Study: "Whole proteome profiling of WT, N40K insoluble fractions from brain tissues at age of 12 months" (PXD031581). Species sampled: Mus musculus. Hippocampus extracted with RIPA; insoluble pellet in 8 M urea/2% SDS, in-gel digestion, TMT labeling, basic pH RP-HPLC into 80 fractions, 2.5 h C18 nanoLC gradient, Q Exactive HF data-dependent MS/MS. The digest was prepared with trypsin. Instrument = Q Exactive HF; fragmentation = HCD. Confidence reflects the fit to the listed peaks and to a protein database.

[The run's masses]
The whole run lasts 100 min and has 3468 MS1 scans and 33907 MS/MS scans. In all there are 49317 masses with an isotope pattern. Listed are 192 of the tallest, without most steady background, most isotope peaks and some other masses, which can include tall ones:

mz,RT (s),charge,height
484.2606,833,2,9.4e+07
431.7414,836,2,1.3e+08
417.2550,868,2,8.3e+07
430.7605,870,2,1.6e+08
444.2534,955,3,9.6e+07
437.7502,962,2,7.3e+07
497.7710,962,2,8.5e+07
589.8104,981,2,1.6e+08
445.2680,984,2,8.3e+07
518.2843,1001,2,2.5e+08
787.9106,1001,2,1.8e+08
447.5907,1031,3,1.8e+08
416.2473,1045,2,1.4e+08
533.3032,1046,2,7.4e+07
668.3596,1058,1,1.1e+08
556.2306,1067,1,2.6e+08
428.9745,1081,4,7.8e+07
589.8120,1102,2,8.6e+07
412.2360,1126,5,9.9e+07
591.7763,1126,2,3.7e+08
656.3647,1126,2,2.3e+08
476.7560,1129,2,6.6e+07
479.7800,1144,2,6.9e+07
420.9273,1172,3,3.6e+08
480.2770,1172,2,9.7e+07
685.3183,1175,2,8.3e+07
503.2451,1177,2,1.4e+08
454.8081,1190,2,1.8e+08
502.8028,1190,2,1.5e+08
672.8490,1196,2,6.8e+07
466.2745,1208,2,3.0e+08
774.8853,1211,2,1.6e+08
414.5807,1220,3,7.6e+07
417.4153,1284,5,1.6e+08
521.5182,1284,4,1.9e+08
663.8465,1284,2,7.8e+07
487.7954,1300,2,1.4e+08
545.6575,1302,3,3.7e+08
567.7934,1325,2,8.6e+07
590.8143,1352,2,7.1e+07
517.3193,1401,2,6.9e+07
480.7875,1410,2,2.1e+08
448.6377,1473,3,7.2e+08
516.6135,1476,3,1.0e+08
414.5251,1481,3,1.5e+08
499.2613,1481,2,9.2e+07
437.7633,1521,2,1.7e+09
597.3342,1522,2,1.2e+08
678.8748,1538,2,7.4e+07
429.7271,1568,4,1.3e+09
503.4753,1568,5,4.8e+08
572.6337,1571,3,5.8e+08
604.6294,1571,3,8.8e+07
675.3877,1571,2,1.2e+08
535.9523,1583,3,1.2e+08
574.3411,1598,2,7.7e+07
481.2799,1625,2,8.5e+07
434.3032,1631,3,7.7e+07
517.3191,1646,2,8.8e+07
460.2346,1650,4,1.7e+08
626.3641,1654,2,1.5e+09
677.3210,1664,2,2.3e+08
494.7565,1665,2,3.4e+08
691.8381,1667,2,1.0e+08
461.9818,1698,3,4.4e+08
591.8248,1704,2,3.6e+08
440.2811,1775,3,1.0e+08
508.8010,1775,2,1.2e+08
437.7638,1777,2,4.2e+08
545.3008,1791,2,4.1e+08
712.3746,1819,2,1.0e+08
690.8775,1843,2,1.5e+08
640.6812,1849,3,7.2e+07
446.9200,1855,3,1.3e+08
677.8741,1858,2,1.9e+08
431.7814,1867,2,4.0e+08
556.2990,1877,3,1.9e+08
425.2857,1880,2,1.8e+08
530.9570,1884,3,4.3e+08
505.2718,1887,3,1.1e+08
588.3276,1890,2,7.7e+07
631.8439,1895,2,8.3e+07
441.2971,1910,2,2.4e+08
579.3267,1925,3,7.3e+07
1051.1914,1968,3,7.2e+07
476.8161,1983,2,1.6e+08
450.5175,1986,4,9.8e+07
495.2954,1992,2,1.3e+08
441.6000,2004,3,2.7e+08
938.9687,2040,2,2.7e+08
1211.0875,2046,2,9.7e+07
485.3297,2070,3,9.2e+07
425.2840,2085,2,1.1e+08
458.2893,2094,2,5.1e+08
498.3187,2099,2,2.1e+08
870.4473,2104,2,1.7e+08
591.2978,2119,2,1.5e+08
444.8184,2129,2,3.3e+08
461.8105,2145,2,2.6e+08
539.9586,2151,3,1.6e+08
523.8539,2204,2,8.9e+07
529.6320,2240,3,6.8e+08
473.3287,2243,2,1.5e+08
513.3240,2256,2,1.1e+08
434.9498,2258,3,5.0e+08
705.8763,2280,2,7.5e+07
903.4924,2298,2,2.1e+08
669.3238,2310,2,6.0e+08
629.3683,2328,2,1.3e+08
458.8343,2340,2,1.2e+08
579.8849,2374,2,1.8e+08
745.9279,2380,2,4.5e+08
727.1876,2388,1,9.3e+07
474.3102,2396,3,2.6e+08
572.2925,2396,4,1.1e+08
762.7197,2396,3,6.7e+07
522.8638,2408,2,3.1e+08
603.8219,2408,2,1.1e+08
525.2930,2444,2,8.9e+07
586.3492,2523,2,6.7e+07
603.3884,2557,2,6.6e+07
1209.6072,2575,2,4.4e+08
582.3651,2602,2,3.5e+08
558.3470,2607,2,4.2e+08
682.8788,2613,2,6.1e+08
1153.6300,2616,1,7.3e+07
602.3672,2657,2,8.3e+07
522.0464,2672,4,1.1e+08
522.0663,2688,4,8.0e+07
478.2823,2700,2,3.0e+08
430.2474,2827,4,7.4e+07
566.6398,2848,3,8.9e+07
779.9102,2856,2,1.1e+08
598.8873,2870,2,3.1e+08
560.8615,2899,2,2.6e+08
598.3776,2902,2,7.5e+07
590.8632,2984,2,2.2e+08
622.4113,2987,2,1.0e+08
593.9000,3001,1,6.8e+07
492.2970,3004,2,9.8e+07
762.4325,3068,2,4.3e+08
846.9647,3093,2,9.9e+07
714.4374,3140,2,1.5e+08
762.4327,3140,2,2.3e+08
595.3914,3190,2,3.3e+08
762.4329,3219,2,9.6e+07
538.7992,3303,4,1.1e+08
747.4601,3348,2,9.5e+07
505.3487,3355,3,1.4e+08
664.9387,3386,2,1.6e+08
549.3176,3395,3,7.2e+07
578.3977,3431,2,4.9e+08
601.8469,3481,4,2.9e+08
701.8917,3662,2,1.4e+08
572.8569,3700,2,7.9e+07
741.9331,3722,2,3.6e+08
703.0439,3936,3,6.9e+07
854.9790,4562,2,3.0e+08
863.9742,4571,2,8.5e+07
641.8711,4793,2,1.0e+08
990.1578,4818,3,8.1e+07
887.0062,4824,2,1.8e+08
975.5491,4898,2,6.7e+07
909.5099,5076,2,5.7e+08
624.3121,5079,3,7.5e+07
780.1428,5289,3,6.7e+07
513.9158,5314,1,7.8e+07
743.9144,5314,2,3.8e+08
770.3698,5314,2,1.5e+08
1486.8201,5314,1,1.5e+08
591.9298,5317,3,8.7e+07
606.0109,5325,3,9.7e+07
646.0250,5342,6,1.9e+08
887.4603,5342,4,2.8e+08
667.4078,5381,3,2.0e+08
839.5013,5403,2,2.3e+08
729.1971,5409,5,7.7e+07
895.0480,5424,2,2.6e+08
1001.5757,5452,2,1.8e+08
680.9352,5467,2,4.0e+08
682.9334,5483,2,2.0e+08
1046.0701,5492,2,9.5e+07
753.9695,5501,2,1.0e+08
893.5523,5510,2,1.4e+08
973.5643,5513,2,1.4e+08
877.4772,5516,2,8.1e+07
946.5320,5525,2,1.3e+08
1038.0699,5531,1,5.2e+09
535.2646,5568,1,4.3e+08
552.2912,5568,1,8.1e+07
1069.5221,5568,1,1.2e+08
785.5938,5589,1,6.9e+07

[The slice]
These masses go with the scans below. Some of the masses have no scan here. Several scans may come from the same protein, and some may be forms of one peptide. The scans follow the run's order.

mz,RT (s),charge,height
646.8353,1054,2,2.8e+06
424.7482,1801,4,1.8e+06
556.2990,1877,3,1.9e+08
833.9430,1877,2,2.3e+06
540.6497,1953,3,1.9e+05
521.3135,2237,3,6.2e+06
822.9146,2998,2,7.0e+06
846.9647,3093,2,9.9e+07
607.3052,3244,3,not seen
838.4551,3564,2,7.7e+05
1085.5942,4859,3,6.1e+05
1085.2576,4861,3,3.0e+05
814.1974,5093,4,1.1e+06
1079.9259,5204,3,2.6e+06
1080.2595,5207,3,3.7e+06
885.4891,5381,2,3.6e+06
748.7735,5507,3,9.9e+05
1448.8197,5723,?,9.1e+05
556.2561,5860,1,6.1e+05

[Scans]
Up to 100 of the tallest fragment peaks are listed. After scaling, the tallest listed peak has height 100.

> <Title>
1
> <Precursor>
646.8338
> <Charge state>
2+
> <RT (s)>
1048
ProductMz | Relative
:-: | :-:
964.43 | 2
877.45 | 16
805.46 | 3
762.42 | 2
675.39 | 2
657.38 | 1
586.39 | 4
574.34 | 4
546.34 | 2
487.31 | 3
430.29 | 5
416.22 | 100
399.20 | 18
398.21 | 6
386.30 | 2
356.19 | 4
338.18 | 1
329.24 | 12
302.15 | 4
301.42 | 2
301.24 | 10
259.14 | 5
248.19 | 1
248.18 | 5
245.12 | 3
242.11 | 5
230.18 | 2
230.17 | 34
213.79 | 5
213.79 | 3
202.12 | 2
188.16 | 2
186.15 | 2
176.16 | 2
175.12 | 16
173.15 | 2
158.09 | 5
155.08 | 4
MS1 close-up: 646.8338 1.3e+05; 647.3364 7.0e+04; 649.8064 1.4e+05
Sequences that fit: {"(+229.16)-VTGSTSDPGSR": "near certain"}
Fragment matches: internal PG = 155.08, y1-17 = 158.09, y1 = 175.12, tag ion = 230.17, internal PGS = 242.11, y2-17 = 245.12, a1 = 301.24, y3-17 = 302.15, b1 = 329.24, y4-18 = 398.21, y4-17 = 399.20, y4 = 416.22, b2 = 430.29, b3 = 487.31, a4 = 546.34, b4 = 574.34, b5-18 = 657.38, b5 = 675.39, b6 = 762.42, b7 = 877.45, y10 = 964.43

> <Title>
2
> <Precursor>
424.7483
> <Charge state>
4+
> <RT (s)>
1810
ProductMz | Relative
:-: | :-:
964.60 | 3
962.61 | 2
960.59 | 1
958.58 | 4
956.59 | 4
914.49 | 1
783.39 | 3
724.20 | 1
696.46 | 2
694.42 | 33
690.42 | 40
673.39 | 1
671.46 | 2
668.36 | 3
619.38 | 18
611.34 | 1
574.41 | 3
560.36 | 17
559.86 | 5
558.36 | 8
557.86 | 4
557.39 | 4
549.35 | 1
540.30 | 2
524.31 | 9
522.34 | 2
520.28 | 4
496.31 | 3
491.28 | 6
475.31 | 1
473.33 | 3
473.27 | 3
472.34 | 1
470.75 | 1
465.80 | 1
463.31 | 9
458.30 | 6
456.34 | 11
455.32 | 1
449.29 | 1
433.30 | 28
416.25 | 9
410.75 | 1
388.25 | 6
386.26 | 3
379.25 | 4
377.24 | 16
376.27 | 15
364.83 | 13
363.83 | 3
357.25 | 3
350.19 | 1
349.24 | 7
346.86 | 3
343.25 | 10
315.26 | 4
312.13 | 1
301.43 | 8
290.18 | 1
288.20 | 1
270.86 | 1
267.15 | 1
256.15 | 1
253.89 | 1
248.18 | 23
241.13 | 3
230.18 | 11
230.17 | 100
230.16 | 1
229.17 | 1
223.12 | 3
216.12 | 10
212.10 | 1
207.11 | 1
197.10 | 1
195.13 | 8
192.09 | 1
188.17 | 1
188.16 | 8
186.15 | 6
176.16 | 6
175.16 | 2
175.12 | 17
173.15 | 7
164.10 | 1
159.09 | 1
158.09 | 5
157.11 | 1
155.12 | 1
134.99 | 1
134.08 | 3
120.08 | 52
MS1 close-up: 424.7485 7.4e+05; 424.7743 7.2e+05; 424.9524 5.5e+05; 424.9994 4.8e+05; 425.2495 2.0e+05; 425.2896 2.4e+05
Sequences that fit: {"(+229.16)-FFSGDRGAPK(+229.16)R": "near certain"}
Fragment matches: imm. F = 120.08, y1-18 = 157.11, y1-17 = 158.09, y1 = 175.12, tag ion = 230.17, a1 = 349.24, b1 = 377.24, y5^2 = 379.25, a2 = 496.31, b2 = 524.31, b3 = 611.34, b4 = 668.36, b5 = 783.39

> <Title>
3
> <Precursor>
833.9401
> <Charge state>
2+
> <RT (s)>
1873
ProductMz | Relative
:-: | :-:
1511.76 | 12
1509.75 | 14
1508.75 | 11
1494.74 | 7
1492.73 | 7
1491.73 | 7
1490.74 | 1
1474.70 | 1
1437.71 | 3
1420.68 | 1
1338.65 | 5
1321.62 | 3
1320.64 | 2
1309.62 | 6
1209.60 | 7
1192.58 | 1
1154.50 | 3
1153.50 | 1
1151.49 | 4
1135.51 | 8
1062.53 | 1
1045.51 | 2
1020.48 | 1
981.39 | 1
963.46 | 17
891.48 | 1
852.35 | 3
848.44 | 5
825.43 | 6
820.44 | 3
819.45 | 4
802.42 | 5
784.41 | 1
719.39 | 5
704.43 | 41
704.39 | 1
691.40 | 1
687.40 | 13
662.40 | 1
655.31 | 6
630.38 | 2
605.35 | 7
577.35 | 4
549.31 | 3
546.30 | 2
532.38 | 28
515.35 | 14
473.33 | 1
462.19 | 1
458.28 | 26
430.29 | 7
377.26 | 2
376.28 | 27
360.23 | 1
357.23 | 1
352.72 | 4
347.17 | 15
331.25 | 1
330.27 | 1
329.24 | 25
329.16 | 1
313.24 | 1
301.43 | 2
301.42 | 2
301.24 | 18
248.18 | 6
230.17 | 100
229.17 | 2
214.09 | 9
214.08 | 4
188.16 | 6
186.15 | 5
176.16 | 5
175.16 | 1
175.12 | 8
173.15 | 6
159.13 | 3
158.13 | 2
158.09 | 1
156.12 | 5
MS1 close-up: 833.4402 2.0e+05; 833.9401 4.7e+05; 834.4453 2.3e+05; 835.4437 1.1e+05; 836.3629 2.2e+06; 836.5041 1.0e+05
Sequences that fit: {"(+229.16)-VEFNEDGDRK(+229.16)": "very likely"}
Fragment matches: tag ion = 230.17, a1 = 301.24, internal GDR = 329.16, b1 = 329.24, y1 = 376.28, a2 = 430.29, b2 = 458.28, y2-17 = 515.35, y2 = 532.38, a3 = 577.35, b3 = 605.35, y3-17 = 630.38, y4-17 = 687.40, a4 = 691.40, y4 = 704.43, b4 = 719.39, y5-17 = 802.42, y5 = 819.45, a5 = 820.44, precursor-17^2 = 825.43, b5 = 848.44, b6 = 963.46, b7 = 1020.48, y7-17 = 1045.51, y7 = 1062.53, b8 = 1135.51, y8-17 = 1192.58, y8 = 1209.60, y9-18 = 1320.64, y9-17 = 1321.62, y9 = 1338.65

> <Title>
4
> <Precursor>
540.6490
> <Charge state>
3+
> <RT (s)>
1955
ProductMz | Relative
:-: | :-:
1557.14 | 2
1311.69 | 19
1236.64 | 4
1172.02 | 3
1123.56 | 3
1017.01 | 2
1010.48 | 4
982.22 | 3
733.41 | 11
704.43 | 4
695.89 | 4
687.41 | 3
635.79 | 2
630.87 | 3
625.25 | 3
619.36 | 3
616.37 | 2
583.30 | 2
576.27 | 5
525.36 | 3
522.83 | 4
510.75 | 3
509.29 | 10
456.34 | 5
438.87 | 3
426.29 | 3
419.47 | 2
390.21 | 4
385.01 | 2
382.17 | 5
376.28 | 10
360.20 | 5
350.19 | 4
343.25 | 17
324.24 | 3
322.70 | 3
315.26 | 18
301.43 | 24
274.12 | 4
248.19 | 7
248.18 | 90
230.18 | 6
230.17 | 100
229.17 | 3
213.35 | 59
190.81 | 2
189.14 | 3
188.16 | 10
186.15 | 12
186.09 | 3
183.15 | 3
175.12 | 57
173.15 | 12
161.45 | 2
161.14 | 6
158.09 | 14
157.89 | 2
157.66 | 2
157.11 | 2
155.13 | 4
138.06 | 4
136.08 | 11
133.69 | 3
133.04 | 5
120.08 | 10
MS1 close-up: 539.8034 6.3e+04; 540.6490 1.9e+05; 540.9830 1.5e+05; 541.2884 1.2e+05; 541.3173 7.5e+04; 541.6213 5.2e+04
Sequences that fit: {"(+229.16)-ILC(+57.02)AK(+229.16)SENAR": "near certain"}
Fragment matches: imm. C(cam) = 133.04, y1-18 = 157.11, y1-17 = 158.09, y1 = 175.12, tag ion = 230.17, a1 = 315.26, b1 = 343.25, y3 = 360.20, b2 = 456.34, b5^2 = 522.83, y5 = 576.27, b3 = 616.37, b7^2 = 630.87, b4 = 687.41

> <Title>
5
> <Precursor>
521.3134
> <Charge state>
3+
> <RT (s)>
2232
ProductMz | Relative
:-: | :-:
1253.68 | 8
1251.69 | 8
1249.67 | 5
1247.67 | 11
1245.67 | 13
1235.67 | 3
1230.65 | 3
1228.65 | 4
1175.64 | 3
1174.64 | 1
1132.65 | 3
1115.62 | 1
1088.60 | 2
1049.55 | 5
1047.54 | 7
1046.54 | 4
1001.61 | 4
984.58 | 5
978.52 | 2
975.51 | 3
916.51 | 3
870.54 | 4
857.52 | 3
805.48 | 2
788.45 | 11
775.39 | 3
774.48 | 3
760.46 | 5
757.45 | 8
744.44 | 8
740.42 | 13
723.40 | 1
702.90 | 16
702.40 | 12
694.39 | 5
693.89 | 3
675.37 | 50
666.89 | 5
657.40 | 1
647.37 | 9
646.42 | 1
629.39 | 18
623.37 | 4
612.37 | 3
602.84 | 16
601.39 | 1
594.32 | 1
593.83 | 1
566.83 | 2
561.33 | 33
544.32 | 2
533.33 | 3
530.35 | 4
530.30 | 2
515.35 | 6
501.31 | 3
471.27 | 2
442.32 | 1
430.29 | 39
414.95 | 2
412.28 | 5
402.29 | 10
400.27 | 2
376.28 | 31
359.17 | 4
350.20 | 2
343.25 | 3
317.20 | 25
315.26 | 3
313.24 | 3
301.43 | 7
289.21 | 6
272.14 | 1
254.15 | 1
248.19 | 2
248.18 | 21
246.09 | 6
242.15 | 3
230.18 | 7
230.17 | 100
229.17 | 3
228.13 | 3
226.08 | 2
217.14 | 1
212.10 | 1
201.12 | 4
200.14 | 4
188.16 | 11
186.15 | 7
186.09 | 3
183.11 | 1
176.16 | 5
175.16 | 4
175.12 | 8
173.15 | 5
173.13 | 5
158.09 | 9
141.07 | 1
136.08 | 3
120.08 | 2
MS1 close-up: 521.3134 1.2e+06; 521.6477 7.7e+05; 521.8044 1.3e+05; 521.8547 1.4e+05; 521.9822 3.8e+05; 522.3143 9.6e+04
Sequences that fit: {"(+229.16)-SIMNLQNRK(+229.16)": "near certain"}
Fragment matches: tag ion = 230.17, a1 = 289.21, b1 = 317.20, internal IMN = 359.17, y1 = 376.28, a2 = 402.29, b2-18 = 412.28, b2 = 430.29, y6^2 = 501.31, y2-17 = 515.35, a3 = 533.33, b3 = 561.33, y7^2 = 566.83, b8^2 = 593.83, y8^2 = 623.37, y3-17 = 629.39, y3 = 646.42, a4 = 647.37, b4 = 675.37, y4-17 = 757.45, a5 = 760.46, y4 = 774.48, b5 = 788.45, y5-17 = 870.54, b6 = 916.51, y6-17 = 984.58, y6 = 1001.61, y7-17 = 1115.62, y7 = 1132.65

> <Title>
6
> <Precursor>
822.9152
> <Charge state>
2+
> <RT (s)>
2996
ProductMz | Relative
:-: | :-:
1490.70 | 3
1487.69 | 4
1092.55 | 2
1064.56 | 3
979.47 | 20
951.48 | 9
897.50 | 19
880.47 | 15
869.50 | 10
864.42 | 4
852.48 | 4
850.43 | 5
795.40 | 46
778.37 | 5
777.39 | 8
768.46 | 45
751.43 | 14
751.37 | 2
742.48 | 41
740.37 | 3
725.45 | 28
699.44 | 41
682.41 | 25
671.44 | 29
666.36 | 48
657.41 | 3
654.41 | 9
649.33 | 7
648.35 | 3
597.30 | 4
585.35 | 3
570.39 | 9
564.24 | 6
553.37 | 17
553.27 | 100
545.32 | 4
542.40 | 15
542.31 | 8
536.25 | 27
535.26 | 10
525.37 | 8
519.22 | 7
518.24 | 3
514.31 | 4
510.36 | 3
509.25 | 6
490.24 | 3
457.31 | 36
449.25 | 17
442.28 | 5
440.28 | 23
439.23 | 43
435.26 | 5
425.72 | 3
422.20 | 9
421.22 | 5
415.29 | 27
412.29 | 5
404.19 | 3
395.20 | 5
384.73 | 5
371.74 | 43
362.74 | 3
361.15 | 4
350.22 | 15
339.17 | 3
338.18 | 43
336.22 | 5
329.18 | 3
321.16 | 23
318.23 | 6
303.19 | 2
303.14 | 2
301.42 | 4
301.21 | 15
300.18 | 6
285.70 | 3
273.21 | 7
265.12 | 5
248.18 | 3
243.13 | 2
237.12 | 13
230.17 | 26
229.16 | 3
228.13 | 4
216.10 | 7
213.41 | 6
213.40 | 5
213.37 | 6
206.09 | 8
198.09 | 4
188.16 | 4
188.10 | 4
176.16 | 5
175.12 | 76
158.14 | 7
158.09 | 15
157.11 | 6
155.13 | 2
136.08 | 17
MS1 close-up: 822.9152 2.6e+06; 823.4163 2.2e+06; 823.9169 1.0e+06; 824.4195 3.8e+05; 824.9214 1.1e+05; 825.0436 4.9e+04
Sequences that fit: {"(+229.16)-ARLEC(+47.98)EINTYR": "very likely"}
Fragment matches: imm. Y = 136.08, y1-18 = 157.11, y1-17 = 158.09, y1 = 175.12, internal NT-28 = 188.10, internal NT-18 = 198.09, internal NT = 216.10, internal IN = 228.13, tag ion = 230.17, internal TY-28 = 237.12, internal LE = 243.13, internal TY = 265.12, a1 = 273.21, b1 = 301.21, y2-17 = 321.16, internal INT = 329.18, y2 = 338.18, y3-18 = 421.22, y3-17 = 422.20, b5^2 = 425.72, y3 = 439.23, b2-17 = 440.28, b2 = 457.31, b6^2 = 490.24, y4-18 = 535.26, y4-17 = 536.25, a3 = 542.40, y4 = 553.27, b3-17 = 553.37, b3 = 570.39, y5-18 = 648.35, y5-17 = 649.33, y5 = 666.36, a4 = 671.44, b4-17 = 682.41, b4 = 699.44, y6-18 = 777.39, y6-17 = 778.37, y6 = 795.40, b5 = 850.43, a6 = 951.48, b6 = 979.47, a7 = 1064.56, b7 = 1092.55

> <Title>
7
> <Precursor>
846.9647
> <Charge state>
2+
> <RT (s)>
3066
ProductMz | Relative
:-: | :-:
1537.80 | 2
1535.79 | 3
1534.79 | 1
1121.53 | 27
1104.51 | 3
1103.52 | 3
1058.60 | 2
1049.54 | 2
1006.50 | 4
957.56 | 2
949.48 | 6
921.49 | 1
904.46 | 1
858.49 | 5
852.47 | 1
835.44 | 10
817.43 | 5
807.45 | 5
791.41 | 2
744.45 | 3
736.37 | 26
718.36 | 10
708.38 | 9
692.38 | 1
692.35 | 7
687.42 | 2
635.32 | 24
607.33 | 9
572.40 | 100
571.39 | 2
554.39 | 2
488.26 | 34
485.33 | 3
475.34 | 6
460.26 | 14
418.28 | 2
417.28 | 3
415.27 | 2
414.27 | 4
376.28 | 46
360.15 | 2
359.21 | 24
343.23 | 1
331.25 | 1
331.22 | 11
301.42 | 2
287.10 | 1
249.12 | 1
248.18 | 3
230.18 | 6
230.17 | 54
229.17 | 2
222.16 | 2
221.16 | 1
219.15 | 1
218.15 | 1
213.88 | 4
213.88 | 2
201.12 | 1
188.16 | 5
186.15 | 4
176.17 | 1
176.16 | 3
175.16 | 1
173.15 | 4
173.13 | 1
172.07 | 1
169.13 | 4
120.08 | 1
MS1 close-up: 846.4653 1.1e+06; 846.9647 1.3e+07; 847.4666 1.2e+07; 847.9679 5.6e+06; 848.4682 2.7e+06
Sequences that fit: {"(+229.16)-EEFTVNGDPVK(+229.16)": "near certain"}
Fragment matches: imm. F = 120.08, internal NG = 172.07, internal TV-28 = 173.13, internal TV = 201.12, tag ion = 230.17, internal FT = 249.12, internal NGD = 287.10, a1 = 331.22, b1 = 359.21, y1 = 376.28, a2 = 460.26, y2 = 475.34, b2 = 488.26, y3-18 = 554.39, y3 = 572.40, a3 = 607.33, b3 = 635.32, y4 = 687.42, a4 = 708.38, b4-18 = 718.36, b4 = 736.37, y5 = 744.45, a5 = 807.45, b5-18 = 817.43, b5 = 835.44, y6 = 858.49, a6 = 921.49, b6 = 949.48, y7 = 957.56, b7 = 1006.50, y8 = 1058.60, b8-18 = 1103.52, b8-17 = 1104.51, b8 = 1121.53

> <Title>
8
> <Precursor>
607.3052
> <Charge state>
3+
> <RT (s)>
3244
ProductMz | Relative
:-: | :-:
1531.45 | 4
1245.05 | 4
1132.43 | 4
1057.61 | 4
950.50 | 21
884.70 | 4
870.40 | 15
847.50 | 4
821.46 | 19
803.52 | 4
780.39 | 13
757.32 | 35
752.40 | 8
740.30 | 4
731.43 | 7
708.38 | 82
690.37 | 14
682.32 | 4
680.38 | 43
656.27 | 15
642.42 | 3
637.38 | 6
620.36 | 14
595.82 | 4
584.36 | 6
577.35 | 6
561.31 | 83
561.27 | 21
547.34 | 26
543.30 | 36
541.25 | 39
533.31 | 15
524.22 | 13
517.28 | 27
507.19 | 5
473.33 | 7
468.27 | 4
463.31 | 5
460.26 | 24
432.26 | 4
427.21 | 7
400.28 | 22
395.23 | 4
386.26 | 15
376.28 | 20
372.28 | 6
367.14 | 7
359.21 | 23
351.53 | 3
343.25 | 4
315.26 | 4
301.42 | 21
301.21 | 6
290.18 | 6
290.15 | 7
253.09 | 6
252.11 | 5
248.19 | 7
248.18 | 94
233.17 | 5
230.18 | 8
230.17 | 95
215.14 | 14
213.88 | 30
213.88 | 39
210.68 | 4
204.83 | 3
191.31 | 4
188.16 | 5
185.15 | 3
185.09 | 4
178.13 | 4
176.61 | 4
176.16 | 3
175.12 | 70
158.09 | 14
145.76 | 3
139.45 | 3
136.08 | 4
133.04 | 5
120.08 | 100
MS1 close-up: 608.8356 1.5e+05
Sequences that fit: {"(+229.16)-ETTFLEITDNHDR": "near certain"}
Fragment matches: imm. F = 120.08, y1-17 = 158.09, y1 = 175.12, internal IT = 215.14, tag ion = 230.17, internal NH = 252.11, internal HD = 253.09, y2 = 290.15, b1 = 359.21, internal DNH = 367.14, y3 = 427.21, a2 = 432.26, b2 = 460.26, y4-17 = 524.22, a3 = 533.31, y4 = 541.25, b3-18 = 543.30, b3 = 561.31, y5 = 656.27, a4 = 680.38, b4-18 = 690.37, b4 = 708.38, y6-17 = 740.30, y6 = 757.32, b5 = 821.46, y7 = 870.40, b6 = 950.50
Likely interfering peptide: (+229.16)-IYNC(+57.02)HVLLNSK(+229.16) (3+), giving y1 = 376.28, y2 = 463.31, y3 = 577.35, b3 = 620.36, b4 = 780.39, y5 = 803.52

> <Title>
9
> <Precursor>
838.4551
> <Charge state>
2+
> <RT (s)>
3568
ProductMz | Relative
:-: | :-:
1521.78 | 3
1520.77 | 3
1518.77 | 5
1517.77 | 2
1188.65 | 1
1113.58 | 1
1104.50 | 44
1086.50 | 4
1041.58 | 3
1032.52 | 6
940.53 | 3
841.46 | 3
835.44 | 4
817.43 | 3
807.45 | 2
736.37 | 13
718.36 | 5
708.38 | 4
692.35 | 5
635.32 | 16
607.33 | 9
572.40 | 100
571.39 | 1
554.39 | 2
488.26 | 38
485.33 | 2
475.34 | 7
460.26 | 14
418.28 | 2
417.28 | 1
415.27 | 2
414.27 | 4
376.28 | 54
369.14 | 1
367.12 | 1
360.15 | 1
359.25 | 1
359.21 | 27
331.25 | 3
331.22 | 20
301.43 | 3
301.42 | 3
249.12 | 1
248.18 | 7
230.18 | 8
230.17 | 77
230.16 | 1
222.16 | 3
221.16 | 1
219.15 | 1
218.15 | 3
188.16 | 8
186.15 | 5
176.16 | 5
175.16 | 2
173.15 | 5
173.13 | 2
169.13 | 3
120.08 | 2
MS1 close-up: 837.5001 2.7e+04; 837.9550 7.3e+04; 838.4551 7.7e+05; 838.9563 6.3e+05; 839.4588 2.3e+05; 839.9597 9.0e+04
Against scan 7, this peptide measures about 17.02 Da lighter. The peaks in common include scan 7's b1, b2, b3, b4, b5, y1, y2 and y3. Shifted by that mass: that scan's b8 to 1104.50, y6 to 841.46, y7 to 940.53, y8 to 1041.58.
Sequences that fit: {"(+229.16)-EEFTVN(-17.03)GDPVK(+229.16)": "likely"}
Fragment matches: imm. F = 120.08, tag ion = 230.17, internal FT = 249.12, a1 = 331.22, b1 = 359.21, y1-17 = 359.25, internal N(-17.03)GDP = 367.12, internal VN(-17.03)GD = 369.14, y1 = 376.28, a2 = 460.26, y2 = 475.34, b2 = 488.26, y3-18 = 554.39, y3 = 572.40, a3 = 607.33, b3 = 635.32, a4 = 708.38, b4-18 = 718.36, b4 = 736.37, a5 = 807.45, b5-18 = 817.43, b5 = 835.44, y6 = 841.46, y7 = 940.53, y8 = 1041.58, b8-18 = 1086.50, b8 = 1104.50, y9 = 1188.65

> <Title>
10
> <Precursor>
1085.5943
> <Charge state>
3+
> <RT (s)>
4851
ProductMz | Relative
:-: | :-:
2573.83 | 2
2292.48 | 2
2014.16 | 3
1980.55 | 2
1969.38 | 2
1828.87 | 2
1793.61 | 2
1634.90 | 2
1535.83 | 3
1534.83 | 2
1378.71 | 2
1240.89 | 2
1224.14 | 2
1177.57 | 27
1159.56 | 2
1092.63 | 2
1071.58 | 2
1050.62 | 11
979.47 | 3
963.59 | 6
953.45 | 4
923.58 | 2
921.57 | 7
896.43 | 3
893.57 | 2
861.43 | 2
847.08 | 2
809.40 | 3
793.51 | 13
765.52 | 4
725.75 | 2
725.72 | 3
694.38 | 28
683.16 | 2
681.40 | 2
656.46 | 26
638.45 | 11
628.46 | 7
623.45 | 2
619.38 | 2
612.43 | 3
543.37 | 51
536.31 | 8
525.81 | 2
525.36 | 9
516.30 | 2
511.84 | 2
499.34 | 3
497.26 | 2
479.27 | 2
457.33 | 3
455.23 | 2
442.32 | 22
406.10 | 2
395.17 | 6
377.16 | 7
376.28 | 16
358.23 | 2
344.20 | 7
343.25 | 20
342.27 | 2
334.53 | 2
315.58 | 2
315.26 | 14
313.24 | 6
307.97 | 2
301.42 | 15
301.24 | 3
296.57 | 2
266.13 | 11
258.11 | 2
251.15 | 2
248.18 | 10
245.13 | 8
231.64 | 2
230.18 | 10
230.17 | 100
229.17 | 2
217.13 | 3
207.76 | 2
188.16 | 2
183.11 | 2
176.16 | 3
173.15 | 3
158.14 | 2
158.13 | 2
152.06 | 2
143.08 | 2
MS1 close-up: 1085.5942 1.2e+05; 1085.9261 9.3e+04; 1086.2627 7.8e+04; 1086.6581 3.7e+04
Sequences that fit: {"(+229.16)-IVTIHQEPFVYVK(+229.16)PTM(+15.99)SDGTC(+57.02)K(+229.16) with an M+1 precursor": "likely", "(+229.16)-IVTIHQEP(+15.99)FVYVK(+229.16)PTMSDGTC(+57.02)K(+229.16) with an M+1 precursor": "long shot", "(+229.16)-IVTIHQEPFVYVK(+229.16)P(+15.99)TMSDGTC(+57.02)K(+229.16) with an M+1 precursor": "long shot"}
Fragment matches, taking the likeliest candidate: internal PF-28 = 217.13, tag ion = 230.17, internal PF = 245.13, internal IH = 251.15, internal QE = 258.11, internal HQ = 266.13, a1 = 315.26, b1 = 343.25, internal PFV = 344.20, y1 = 376.28, internal HQE-18 = 377.16, internal HQE = 395.17, b2 = 442.32, internal VK(+229.16) = 457.33, b3-18 = 525.36, b7^2 = 525.81, y2 = 536.31, b3 = 543.37, a4 = 628.46, b4-18 = 638.45, b4 = 656.46, y4 = 694.38, a5 = 765.52, b5 = 793.51, y5 = 809.40, a6 = 893.57, y6 = 896.43, b6 = 921.57, internal PFVYVK(+229.16) = 963.59, y7-64 = 979.47, b7 = 1050.62, y9-64 = 1177.57, y10-64 = 1534.83, y10-64 isotope = 1535.83

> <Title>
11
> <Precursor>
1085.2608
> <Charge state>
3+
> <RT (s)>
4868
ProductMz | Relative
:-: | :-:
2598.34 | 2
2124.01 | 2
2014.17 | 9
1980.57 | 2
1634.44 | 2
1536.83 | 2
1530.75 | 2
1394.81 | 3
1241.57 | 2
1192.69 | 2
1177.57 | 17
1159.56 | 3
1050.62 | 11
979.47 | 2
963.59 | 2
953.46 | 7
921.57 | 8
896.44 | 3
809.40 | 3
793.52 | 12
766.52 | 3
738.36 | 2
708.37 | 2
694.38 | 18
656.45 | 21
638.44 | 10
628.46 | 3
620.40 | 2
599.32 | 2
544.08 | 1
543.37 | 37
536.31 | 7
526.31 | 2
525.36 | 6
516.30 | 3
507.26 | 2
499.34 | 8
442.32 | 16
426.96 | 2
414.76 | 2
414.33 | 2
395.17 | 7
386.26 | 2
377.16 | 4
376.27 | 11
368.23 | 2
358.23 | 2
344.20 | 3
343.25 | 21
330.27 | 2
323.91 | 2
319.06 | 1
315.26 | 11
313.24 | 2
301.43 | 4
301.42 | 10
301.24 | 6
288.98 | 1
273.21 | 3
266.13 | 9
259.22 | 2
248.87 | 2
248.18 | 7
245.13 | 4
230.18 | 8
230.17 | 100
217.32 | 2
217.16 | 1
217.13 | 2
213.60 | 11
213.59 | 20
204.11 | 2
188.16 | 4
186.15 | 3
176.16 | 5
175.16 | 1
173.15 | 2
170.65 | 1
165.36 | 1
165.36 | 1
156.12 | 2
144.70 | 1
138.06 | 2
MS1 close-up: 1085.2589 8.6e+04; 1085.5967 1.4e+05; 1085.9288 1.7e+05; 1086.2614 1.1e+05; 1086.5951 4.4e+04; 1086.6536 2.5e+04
Sequences that fit: {"(+229.16)-IVTIHQEPFVYVK(+229.16)PTM(+15.99)SDGTC(+57.02)K(+229.16)": "near certain"}
Fragment matches: tag ion = 230.17, a1 = 315.26, b1 = 343.25, internal PFV = 344.20, y1 = 376.27, internal HQE-18 = 377.16, internal HQE = 395.17, a2 = 414.33, b2 = 442.32, internal PFVY = 507.26, b3-18 = 525.36, y2 = 536.31, b3 = 543.37, internal YVK(+229.16) = 620.40, a4 = 628.46, b4-18 = 638.44, b4 = 656.45, y4 = 694.38, b5 = 793.52, y5 = 809.40, y6 = 896.44, b6 = 921.57, internal PFVYVK(+229.16) = 963.59, y7-64 = 979.47, b7 = 1050.62, y9-64 = 1177.57, y9 = 1241.57

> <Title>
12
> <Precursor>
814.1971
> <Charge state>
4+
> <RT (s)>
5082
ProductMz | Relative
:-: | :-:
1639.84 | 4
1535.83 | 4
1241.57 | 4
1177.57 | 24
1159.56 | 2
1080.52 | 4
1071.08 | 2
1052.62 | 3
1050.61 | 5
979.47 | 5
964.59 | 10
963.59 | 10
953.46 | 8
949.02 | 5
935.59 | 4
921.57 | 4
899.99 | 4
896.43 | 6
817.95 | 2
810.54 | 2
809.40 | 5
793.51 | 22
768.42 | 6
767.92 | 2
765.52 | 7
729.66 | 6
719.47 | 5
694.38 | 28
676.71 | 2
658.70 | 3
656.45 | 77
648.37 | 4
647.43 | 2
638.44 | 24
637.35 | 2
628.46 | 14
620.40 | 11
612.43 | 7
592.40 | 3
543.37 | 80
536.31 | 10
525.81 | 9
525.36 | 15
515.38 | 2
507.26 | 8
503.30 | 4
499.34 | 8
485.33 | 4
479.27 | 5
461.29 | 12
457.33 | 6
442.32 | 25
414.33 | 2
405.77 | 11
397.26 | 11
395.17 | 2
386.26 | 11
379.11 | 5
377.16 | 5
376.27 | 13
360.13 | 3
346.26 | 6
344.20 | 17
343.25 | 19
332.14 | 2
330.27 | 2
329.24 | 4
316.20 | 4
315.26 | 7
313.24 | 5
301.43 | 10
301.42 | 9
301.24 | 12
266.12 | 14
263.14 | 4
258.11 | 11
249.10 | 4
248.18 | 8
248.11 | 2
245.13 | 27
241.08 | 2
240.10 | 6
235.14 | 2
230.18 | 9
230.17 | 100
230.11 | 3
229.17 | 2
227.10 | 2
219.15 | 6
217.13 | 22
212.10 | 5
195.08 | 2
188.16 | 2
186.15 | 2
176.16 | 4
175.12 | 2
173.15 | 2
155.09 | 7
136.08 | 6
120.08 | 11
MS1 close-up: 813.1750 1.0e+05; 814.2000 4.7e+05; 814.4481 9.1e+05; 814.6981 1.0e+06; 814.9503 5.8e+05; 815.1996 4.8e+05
The same neutral mass as scan 11, in a different charge state, but 4 min later. Recurring here: that scan's b6, b7, y1, y2, y4, y5, y6 and y9.
Sequences that fit: {"(+229.16)-IVTIHQEPFVYVK(+229.16)PTM(+15.99)SDGTC(+57.02)K(+229.16)": "near certain"}
Fragment matches: imm. F = 120.08, imm. Y = 136.08, internal PF-28 = 217.13, internal EP = 227.10, internal QE-28 = 230.11, tag ion = 230.17, internal VY-28 = 235.14, internal QE-18 = 240.10, internal PF = 245.13, internal QE = 258.11, internal VY = 263.14, internal HQ = 266.12, a1 = 315.26, b1 = 343.25, internal PFV = 344.20, y1 = 376.27, internal HQE-18 = 377.16, internal HQE = 395.17, b5^2 = 397.26, a2 = 414.33, b2 = 442.32, internal VK(+229.16) = 457.33, b6^2 = 461.29, internal PFVY = 507.26, a3 = 515.38, b3-18 = 525.36, b7^2 = 525.81, y2 = 536.31, b3 = 543.37, internal YVK(+229.16) = 620.40, a4 = 628.46, y3 = 637.35, b4-18 = 638.44, b4 = 656.45, y4 = 694.38, internal VYVK(+229.16) = 719.47, a5 = 765.52, b5 = 793.51, y5 = 809.40, y6 = 896.43, b6 = 921.57, internal PFVYVK(+229.16) = 963.59, internal PFVYVK(+229.16) isotope = 964.59, y7-64 = 979.47, b7 = 1050.61, y8-64 = 1080.52, y9-64 = 1177.57, y9 = 1241.57

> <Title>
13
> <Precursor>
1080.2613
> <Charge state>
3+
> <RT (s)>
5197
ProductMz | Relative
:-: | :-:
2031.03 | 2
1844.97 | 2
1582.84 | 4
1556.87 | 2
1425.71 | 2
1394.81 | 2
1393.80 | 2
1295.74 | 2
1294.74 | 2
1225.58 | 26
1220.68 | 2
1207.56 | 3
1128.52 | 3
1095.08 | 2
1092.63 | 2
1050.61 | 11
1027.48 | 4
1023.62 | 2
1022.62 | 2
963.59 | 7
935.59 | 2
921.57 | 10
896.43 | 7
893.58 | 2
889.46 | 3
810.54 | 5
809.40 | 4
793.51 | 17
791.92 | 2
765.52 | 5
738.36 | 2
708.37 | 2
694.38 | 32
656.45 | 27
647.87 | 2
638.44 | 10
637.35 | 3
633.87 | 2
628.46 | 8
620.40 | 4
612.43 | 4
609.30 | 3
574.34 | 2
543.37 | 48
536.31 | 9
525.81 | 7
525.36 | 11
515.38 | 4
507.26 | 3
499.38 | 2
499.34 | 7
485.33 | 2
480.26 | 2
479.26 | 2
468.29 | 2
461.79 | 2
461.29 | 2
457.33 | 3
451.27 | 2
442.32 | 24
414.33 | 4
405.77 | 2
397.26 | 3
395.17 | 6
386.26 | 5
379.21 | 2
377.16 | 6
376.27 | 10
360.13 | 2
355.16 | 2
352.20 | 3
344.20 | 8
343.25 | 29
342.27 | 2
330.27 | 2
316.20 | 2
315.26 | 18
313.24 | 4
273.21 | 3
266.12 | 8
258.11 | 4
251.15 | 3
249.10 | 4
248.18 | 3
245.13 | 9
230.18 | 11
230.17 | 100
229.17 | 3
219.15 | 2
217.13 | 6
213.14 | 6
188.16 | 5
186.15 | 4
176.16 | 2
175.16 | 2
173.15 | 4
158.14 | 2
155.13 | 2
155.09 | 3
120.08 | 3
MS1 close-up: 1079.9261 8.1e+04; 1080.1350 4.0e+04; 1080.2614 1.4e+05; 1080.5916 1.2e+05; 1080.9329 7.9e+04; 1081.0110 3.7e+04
Sequences that fit: {"(+229.16)-IVTIHQEPFVYVK(+229.16)PTMSDGTC(+57.02)K(+229.16) with an M+1 precursor": "near certain"}
Fragment matches: imm. F = 120.08, internal PF-28 = 217.13, tag ion = 230.17, internal PF = 245.13, internal IH = 251.15, internal QE = 258.11, internal HQ = 266.12, a1 = 315.26, b1 = 343.25, internal PFV = 344.20, internal TIH = 352.20, internal QEP = 355.16, y1 = 376.27, internal HQE-18 = 377.16, internal IHQ = 379.21, internal HQE = 395.17, b5^2 = 397.26, a2 = 414.33, b2 = 442.32, internal VTIH = 451.27, internal VK(+229.16) = 457.33, b6^2 = 461.29, b6^2 isotope = 461.79, internal TIHQ = 480.26, internal PFVY = 507.26, a3 = 515.38, b3-18 = 525.36, b7^2 = 525.81, y2 = 536.31, b3 = 543.37, b8^2 = 574.34, internal YVK(+229.16) = 620.40, a4 = 628.46, y3 = 637.35, b4-18 = 638.44, b9^2 = 647.87, b4 = 656.45, y4 = 694.38, a5 = 765.52, y10^2 = 791.92, b5 = 793.51, y5 = 809.40, a6 = 893.58, y6 = 896.43, b6 = 921.57, internal PFVYVK(+229.16) = 963.59, a7 = 1022.62, a7 isotope = 1023.62, y7 = 1027.48, b7 = 1050.61, y8 = 1128.52, y9-18 = 1207.56, y9 = 1225.58, b9 = 1294.74, b9 isotope = 1295.74, b10 = 1393.80, b10 isotope = 1394.81, b11 = 1556.87, y10 = 1582.84, y12 = 1844.97

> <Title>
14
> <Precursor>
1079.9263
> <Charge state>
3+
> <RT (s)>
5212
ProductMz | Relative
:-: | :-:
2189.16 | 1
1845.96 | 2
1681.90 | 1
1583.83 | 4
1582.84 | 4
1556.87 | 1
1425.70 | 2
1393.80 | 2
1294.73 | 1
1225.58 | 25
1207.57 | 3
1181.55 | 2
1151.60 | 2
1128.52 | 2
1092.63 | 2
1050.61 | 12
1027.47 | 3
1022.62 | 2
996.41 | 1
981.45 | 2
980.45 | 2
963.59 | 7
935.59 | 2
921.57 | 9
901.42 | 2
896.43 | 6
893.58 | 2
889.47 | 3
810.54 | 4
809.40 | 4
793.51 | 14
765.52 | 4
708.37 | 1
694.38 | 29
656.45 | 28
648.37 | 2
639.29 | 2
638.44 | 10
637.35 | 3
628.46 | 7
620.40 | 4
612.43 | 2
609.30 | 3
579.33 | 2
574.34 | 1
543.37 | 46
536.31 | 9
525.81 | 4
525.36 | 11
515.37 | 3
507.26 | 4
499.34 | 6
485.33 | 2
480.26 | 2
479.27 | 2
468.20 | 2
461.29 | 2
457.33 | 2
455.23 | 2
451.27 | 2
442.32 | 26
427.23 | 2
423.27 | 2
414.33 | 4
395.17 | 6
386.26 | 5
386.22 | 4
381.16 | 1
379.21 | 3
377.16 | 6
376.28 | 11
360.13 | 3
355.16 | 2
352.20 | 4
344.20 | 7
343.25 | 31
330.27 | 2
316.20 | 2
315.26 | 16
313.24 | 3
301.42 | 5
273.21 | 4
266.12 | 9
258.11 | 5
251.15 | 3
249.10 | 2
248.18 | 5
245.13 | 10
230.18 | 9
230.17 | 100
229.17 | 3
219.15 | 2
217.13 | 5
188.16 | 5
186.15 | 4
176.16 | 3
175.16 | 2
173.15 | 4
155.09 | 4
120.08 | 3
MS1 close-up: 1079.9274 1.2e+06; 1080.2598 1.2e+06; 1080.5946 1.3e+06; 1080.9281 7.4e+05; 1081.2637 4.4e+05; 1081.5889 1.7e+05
Compared with scan 12, the neutral mass is about 16.00 Da lighter. Shared peaks include scan 12's b7, b7^2, y1, y2, y3, y4, y5 and y6. Shifted by that mass: scan 12's y9 to 1225.58.
Sequences that fit: {"(+229.16)-IVTIHQEPFVYVK(+229.16)PTMSDGTC(+57.02)K(+229.16)": "near certain"}
Fragment matches: imm. F = 120.08, internal PF-28 = 217.13, tag ion = 230.17, internal PF = 245.13, internal IH = 251.15, internal QE = 258.11, internal HQ = 266.12, a1 = 315.26, b1 = 343.25, internal PFV = 344.20, internal TIH = 352.20, internal QEP = 355.16, y1 = 376.28, internal HQE-18 = 377.16, internal IHQ = 379.21, internal HQE = 395.17, a2 = 414.33, b2 = 442.32, internal VTIH = 451.27, internal VK(+229.16) = 457.33, b6^2 = 461.29, internal TIHQ = 480.26, internal PFVY = 507.26, a3 = 515.37, b3-18 = 525.36, b7^2 = 525.81, y2 = 536.31, b3 = 543.37, b8^2 = 574.34, internal YVK(+229.16) = 620.40, a4 = 628.46, y3 = 637.35, b4-18 = 638.44, b4 = 656.45, y4 = 694.38, a5 = 765.52, b5 = 793.51, y5 = 809.40, a6 = 893.58, y6 = 896.43, b6 = 921.57, internal PFVYVK(+229.16) = 963.59, a7 = 1022.62, y7 = 1027.47, b7 = 1050.61, y8 = 1128.52, y9-18 = 1207.57, y9 = 1225.58, b9 = 1294.73, b10 = 1393.80, b11 = 1556.87, y10 = 1582.84, y10 isotope = 1583.83, y11 = 1681.90

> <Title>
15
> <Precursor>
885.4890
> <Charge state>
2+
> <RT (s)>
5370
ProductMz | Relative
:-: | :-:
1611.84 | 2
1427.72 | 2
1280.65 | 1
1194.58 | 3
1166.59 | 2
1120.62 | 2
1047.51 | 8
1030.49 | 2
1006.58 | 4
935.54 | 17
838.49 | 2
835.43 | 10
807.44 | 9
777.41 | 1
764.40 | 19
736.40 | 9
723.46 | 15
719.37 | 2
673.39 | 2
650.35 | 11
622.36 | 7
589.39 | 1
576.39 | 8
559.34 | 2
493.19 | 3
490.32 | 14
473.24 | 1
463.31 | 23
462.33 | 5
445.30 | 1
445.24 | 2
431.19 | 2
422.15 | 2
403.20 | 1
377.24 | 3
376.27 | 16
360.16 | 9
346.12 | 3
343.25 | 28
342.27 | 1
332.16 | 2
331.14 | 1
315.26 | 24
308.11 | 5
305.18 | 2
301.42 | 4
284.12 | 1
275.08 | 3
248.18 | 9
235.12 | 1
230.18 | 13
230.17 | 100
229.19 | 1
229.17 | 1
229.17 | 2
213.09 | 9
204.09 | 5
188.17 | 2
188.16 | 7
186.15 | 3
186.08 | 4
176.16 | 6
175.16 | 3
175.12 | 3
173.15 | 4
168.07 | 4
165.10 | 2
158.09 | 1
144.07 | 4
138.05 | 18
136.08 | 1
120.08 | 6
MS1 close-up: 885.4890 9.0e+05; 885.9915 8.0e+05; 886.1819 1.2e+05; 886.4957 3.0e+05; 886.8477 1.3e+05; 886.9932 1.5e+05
Sequences that fit: {"(+229.16)-IFC(+57.02)NAPDFISK(+229.16)": "near certain"}
Fragment matches: imm. F = 120.08, internal PD = 213.09, tag ion = 230.17, internal C(+57.02)N = 275.08, internal APD = 284.12, internal FC(+57.02) = 308.11, a1 = 315.26, b1 = 343.25, internal C(+57.02)NA = 346.12, internal PDF = 360.16, y1 = 376.27, internal FC(+57.02)N = 422.15, internal APDF = 431.19, y2-18 = 445.30, a2 = 462.33, y2 = 463.31, internal PDFI = 473.24, b2 = 490.32, internal FC(+57.02)NA = 493.19, y3 = 576.39, a3 = 622.36, b3 = 650.35, y4 = 723.46, a4 = 736.40, b4 = 764.40, a5 = 807.44, b5 = 835.43, y5 = 838.49, y6 = 935.54, y7 = 1006.58, b7-17 = 1030.49, b7 = 1047.51, y8 = 1120.62, a8 = 1166.59, b8 = 1194.58, y9 = 1280.65, y10 = 1427.72

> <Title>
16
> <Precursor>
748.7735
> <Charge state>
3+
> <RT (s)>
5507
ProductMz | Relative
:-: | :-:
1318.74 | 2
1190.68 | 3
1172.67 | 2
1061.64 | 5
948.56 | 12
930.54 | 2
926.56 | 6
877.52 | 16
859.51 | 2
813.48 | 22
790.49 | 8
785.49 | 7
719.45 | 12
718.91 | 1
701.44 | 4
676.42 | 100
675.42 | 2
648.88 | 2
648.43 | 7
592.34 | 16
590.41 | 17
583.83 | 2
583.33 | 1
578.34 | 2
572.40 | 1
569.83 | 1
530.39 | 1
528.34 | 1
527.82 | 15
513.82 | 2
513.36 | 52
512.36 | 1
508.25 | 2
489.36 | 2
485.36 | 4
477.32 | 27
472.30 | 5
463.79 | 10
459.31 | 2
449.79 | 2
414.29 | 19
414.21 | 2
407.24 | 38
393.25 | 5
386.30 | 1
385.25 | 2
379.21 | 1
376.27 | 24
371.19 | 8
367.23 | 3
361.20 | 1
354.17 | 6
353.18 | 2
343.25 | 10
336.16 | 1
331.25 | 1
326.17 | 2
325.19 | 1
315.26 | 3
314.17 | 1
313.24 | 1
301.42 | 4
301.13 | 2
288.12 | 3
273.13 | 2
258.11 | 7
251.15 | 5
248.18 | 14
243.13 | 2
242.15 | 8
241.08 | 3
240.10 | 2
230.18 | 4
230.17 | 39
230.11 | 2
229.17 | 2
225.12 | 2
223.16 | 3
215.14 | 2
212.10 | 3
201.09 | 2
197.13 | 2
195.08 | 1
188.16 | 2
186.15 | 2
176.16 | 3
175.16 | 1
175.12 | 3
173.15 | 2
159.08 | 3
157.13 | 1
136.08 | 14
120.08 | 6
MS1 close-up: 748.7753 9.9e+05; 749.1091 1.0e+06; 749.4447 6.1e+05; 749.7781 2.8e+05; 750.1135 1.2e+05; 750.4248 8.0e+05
Sequences that fit: {"(+229.16)-IAVYHLQELASAELTK(+229.16)": "near certain"}
Fragment matches: imm. Y = 136.08, internal AS = 159.08, internal LT-18 = 197.13, internal AE = 201.09, internal ASA-18 = 212.10, internal LT = 215.14, internal HL-28 = 223.16, internal EL-18 = 225.12, internal ASA = 230.11, tag ion = 230.17, internal QE-18 = 240.10, internal LQ = 242.15, internal EL = 243.13, internal HL = 251.15, internal QE = 258.11, internal YH-28 = 273.13, internal SAE = 288.12, internal YH = 301.13, internal ELA = 314.17, a1 = 315.26, b1 = 343.25, internal LQE-18 = 353.18, internal LQE = 371.19, y1 = 376.27, internal HLQ = 379.21, a2 = 386.30, b5^2 = 407.24, internal YHL = 414.21, b2 = 414.29, y2-18 = 459.31, b6^2 = 463.79, y2 = 477.32, a3 = 485.36, internal HLQE = 508.25, b3 = 513.36, b7^2 = 527.82, y3-18 = 572.40, b8-18^2 = 583.33, b8-17^2 = 583.83, y3 = 590.41, b8^2 = 592.34, a4 = 648.43, b9^2 = 648.88, b4 = 676.42, y4-18 = 701.44, b11-18^2 = 718.91, y4 = 719.45, a5 = 785.49, y5 = 790.49, b5 = 813.48, y6-18 = 859.51, y6 = 877.52, b6 = 926.56, y7-18 = 930.54, y7 = 948.56, y8 = 1061.64, y9-18 = 1172.67, y9 = 1190.68, y10 = 1318.74

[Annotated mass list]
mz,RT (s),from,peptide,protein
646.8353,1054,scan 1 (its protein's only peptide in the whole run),(+229.16)-VTGSTSDPGSR,Cyld (rests on one peptide)
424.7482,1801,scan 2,(+229.16)-FFSGDRGAPK(+229.16)R,Mbp
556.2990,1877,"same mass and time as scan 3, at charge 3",(+229.16)-VEFNEDGDRK(+229.16),Grin1
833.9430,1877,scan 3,(+229.16)-VEFNEDGDRK(+229.16),Grin1
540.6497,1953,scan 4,(+229.16)-ILC(+57.02)AK(+229.16)SENAR,"Krt34 (or a close relative), a contaminant"
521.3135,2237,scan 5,(+229.16)-SIMNLQNRK(+229.16),Grin1
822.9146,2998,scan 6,(+229.16)-ARLEC(+47.98)EINTYR,"Krt34 (or a close relative), a contaminant"
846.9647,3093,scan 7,(+229.16)-EEFTVNGDPVK(+229.16),Grin1
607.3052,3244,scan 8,(+229.16)-ETTFLEITDNHDR,Kctd4
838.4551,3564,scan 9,(+229.16)-EEFTVN(-17.03)GDPVK(+229.16) (uncertain),"Grin1, if the peptide is right"
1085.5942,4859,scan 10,(+229.16)-IVTIHQEPFVYVK(+229.16)PTM(+15.99)SDGTC(+57.02)K(+229.16) with an M+1 precursor (site uncertain),Grin1
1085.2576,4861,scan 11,(+229.16)-IVTIHQEPFVYVK(+229.16)PTM(+15.99)SDGTC(+57.02)K(+229.16),Grin1
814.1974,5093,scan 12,(+229.16)-IVTIHQEPFVYVK(+229.16)PTM(+15.99)SDGTC(+57.02)K(+229.16),Grin1
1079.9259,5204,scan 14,(+229.16)-IVTIHQEPFVYVK(+229.16)PTMSDGTC(+57.02)K(+229.16),Grin1
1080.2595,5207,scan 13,(+229.16)-IVTIHQEPFVYVK(+229.16)PTMSDGTC(+57.02)K(+229.16) with an M+1 precursor,Grin1
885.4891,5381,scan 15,(+229.16)-IFC(+57.02)NAPDFISK(+229.16),Kctd4
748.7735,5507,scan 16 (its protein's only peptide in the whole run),(+229.16)-IAVYHLQELASAELTK(+229.16),Znf512 (rests on one peptide)
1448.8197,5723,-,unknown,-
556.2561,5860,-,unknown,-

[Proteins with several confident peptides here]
- Scans 3, 5, 7, 10, 11, 12, 13 and 14: 4 peptides of Glutamate receptor ionotropic, NMDA 1 (Grin1, P35438). These scans cover residues 338-347, 352-360 and 400-432 of its 938 residues. Scan 9 may belong here too.
- Scans 4 and 6: 2 peptides of Keratin, type I cuticular Ha4 (Krt34, Q9D646), a common contaminant. These scans cover residues 117-126 and 347-357 of its 392 residues. 1 of the peptides could also come from a close relative.
- Scans 8 and 15: 2 peptides of BTB/POZ domain-containing protein KCTD4 (Kctd4, Q9D7X1). These scans cover residues 139-151 and 157-167 of its 259 residues.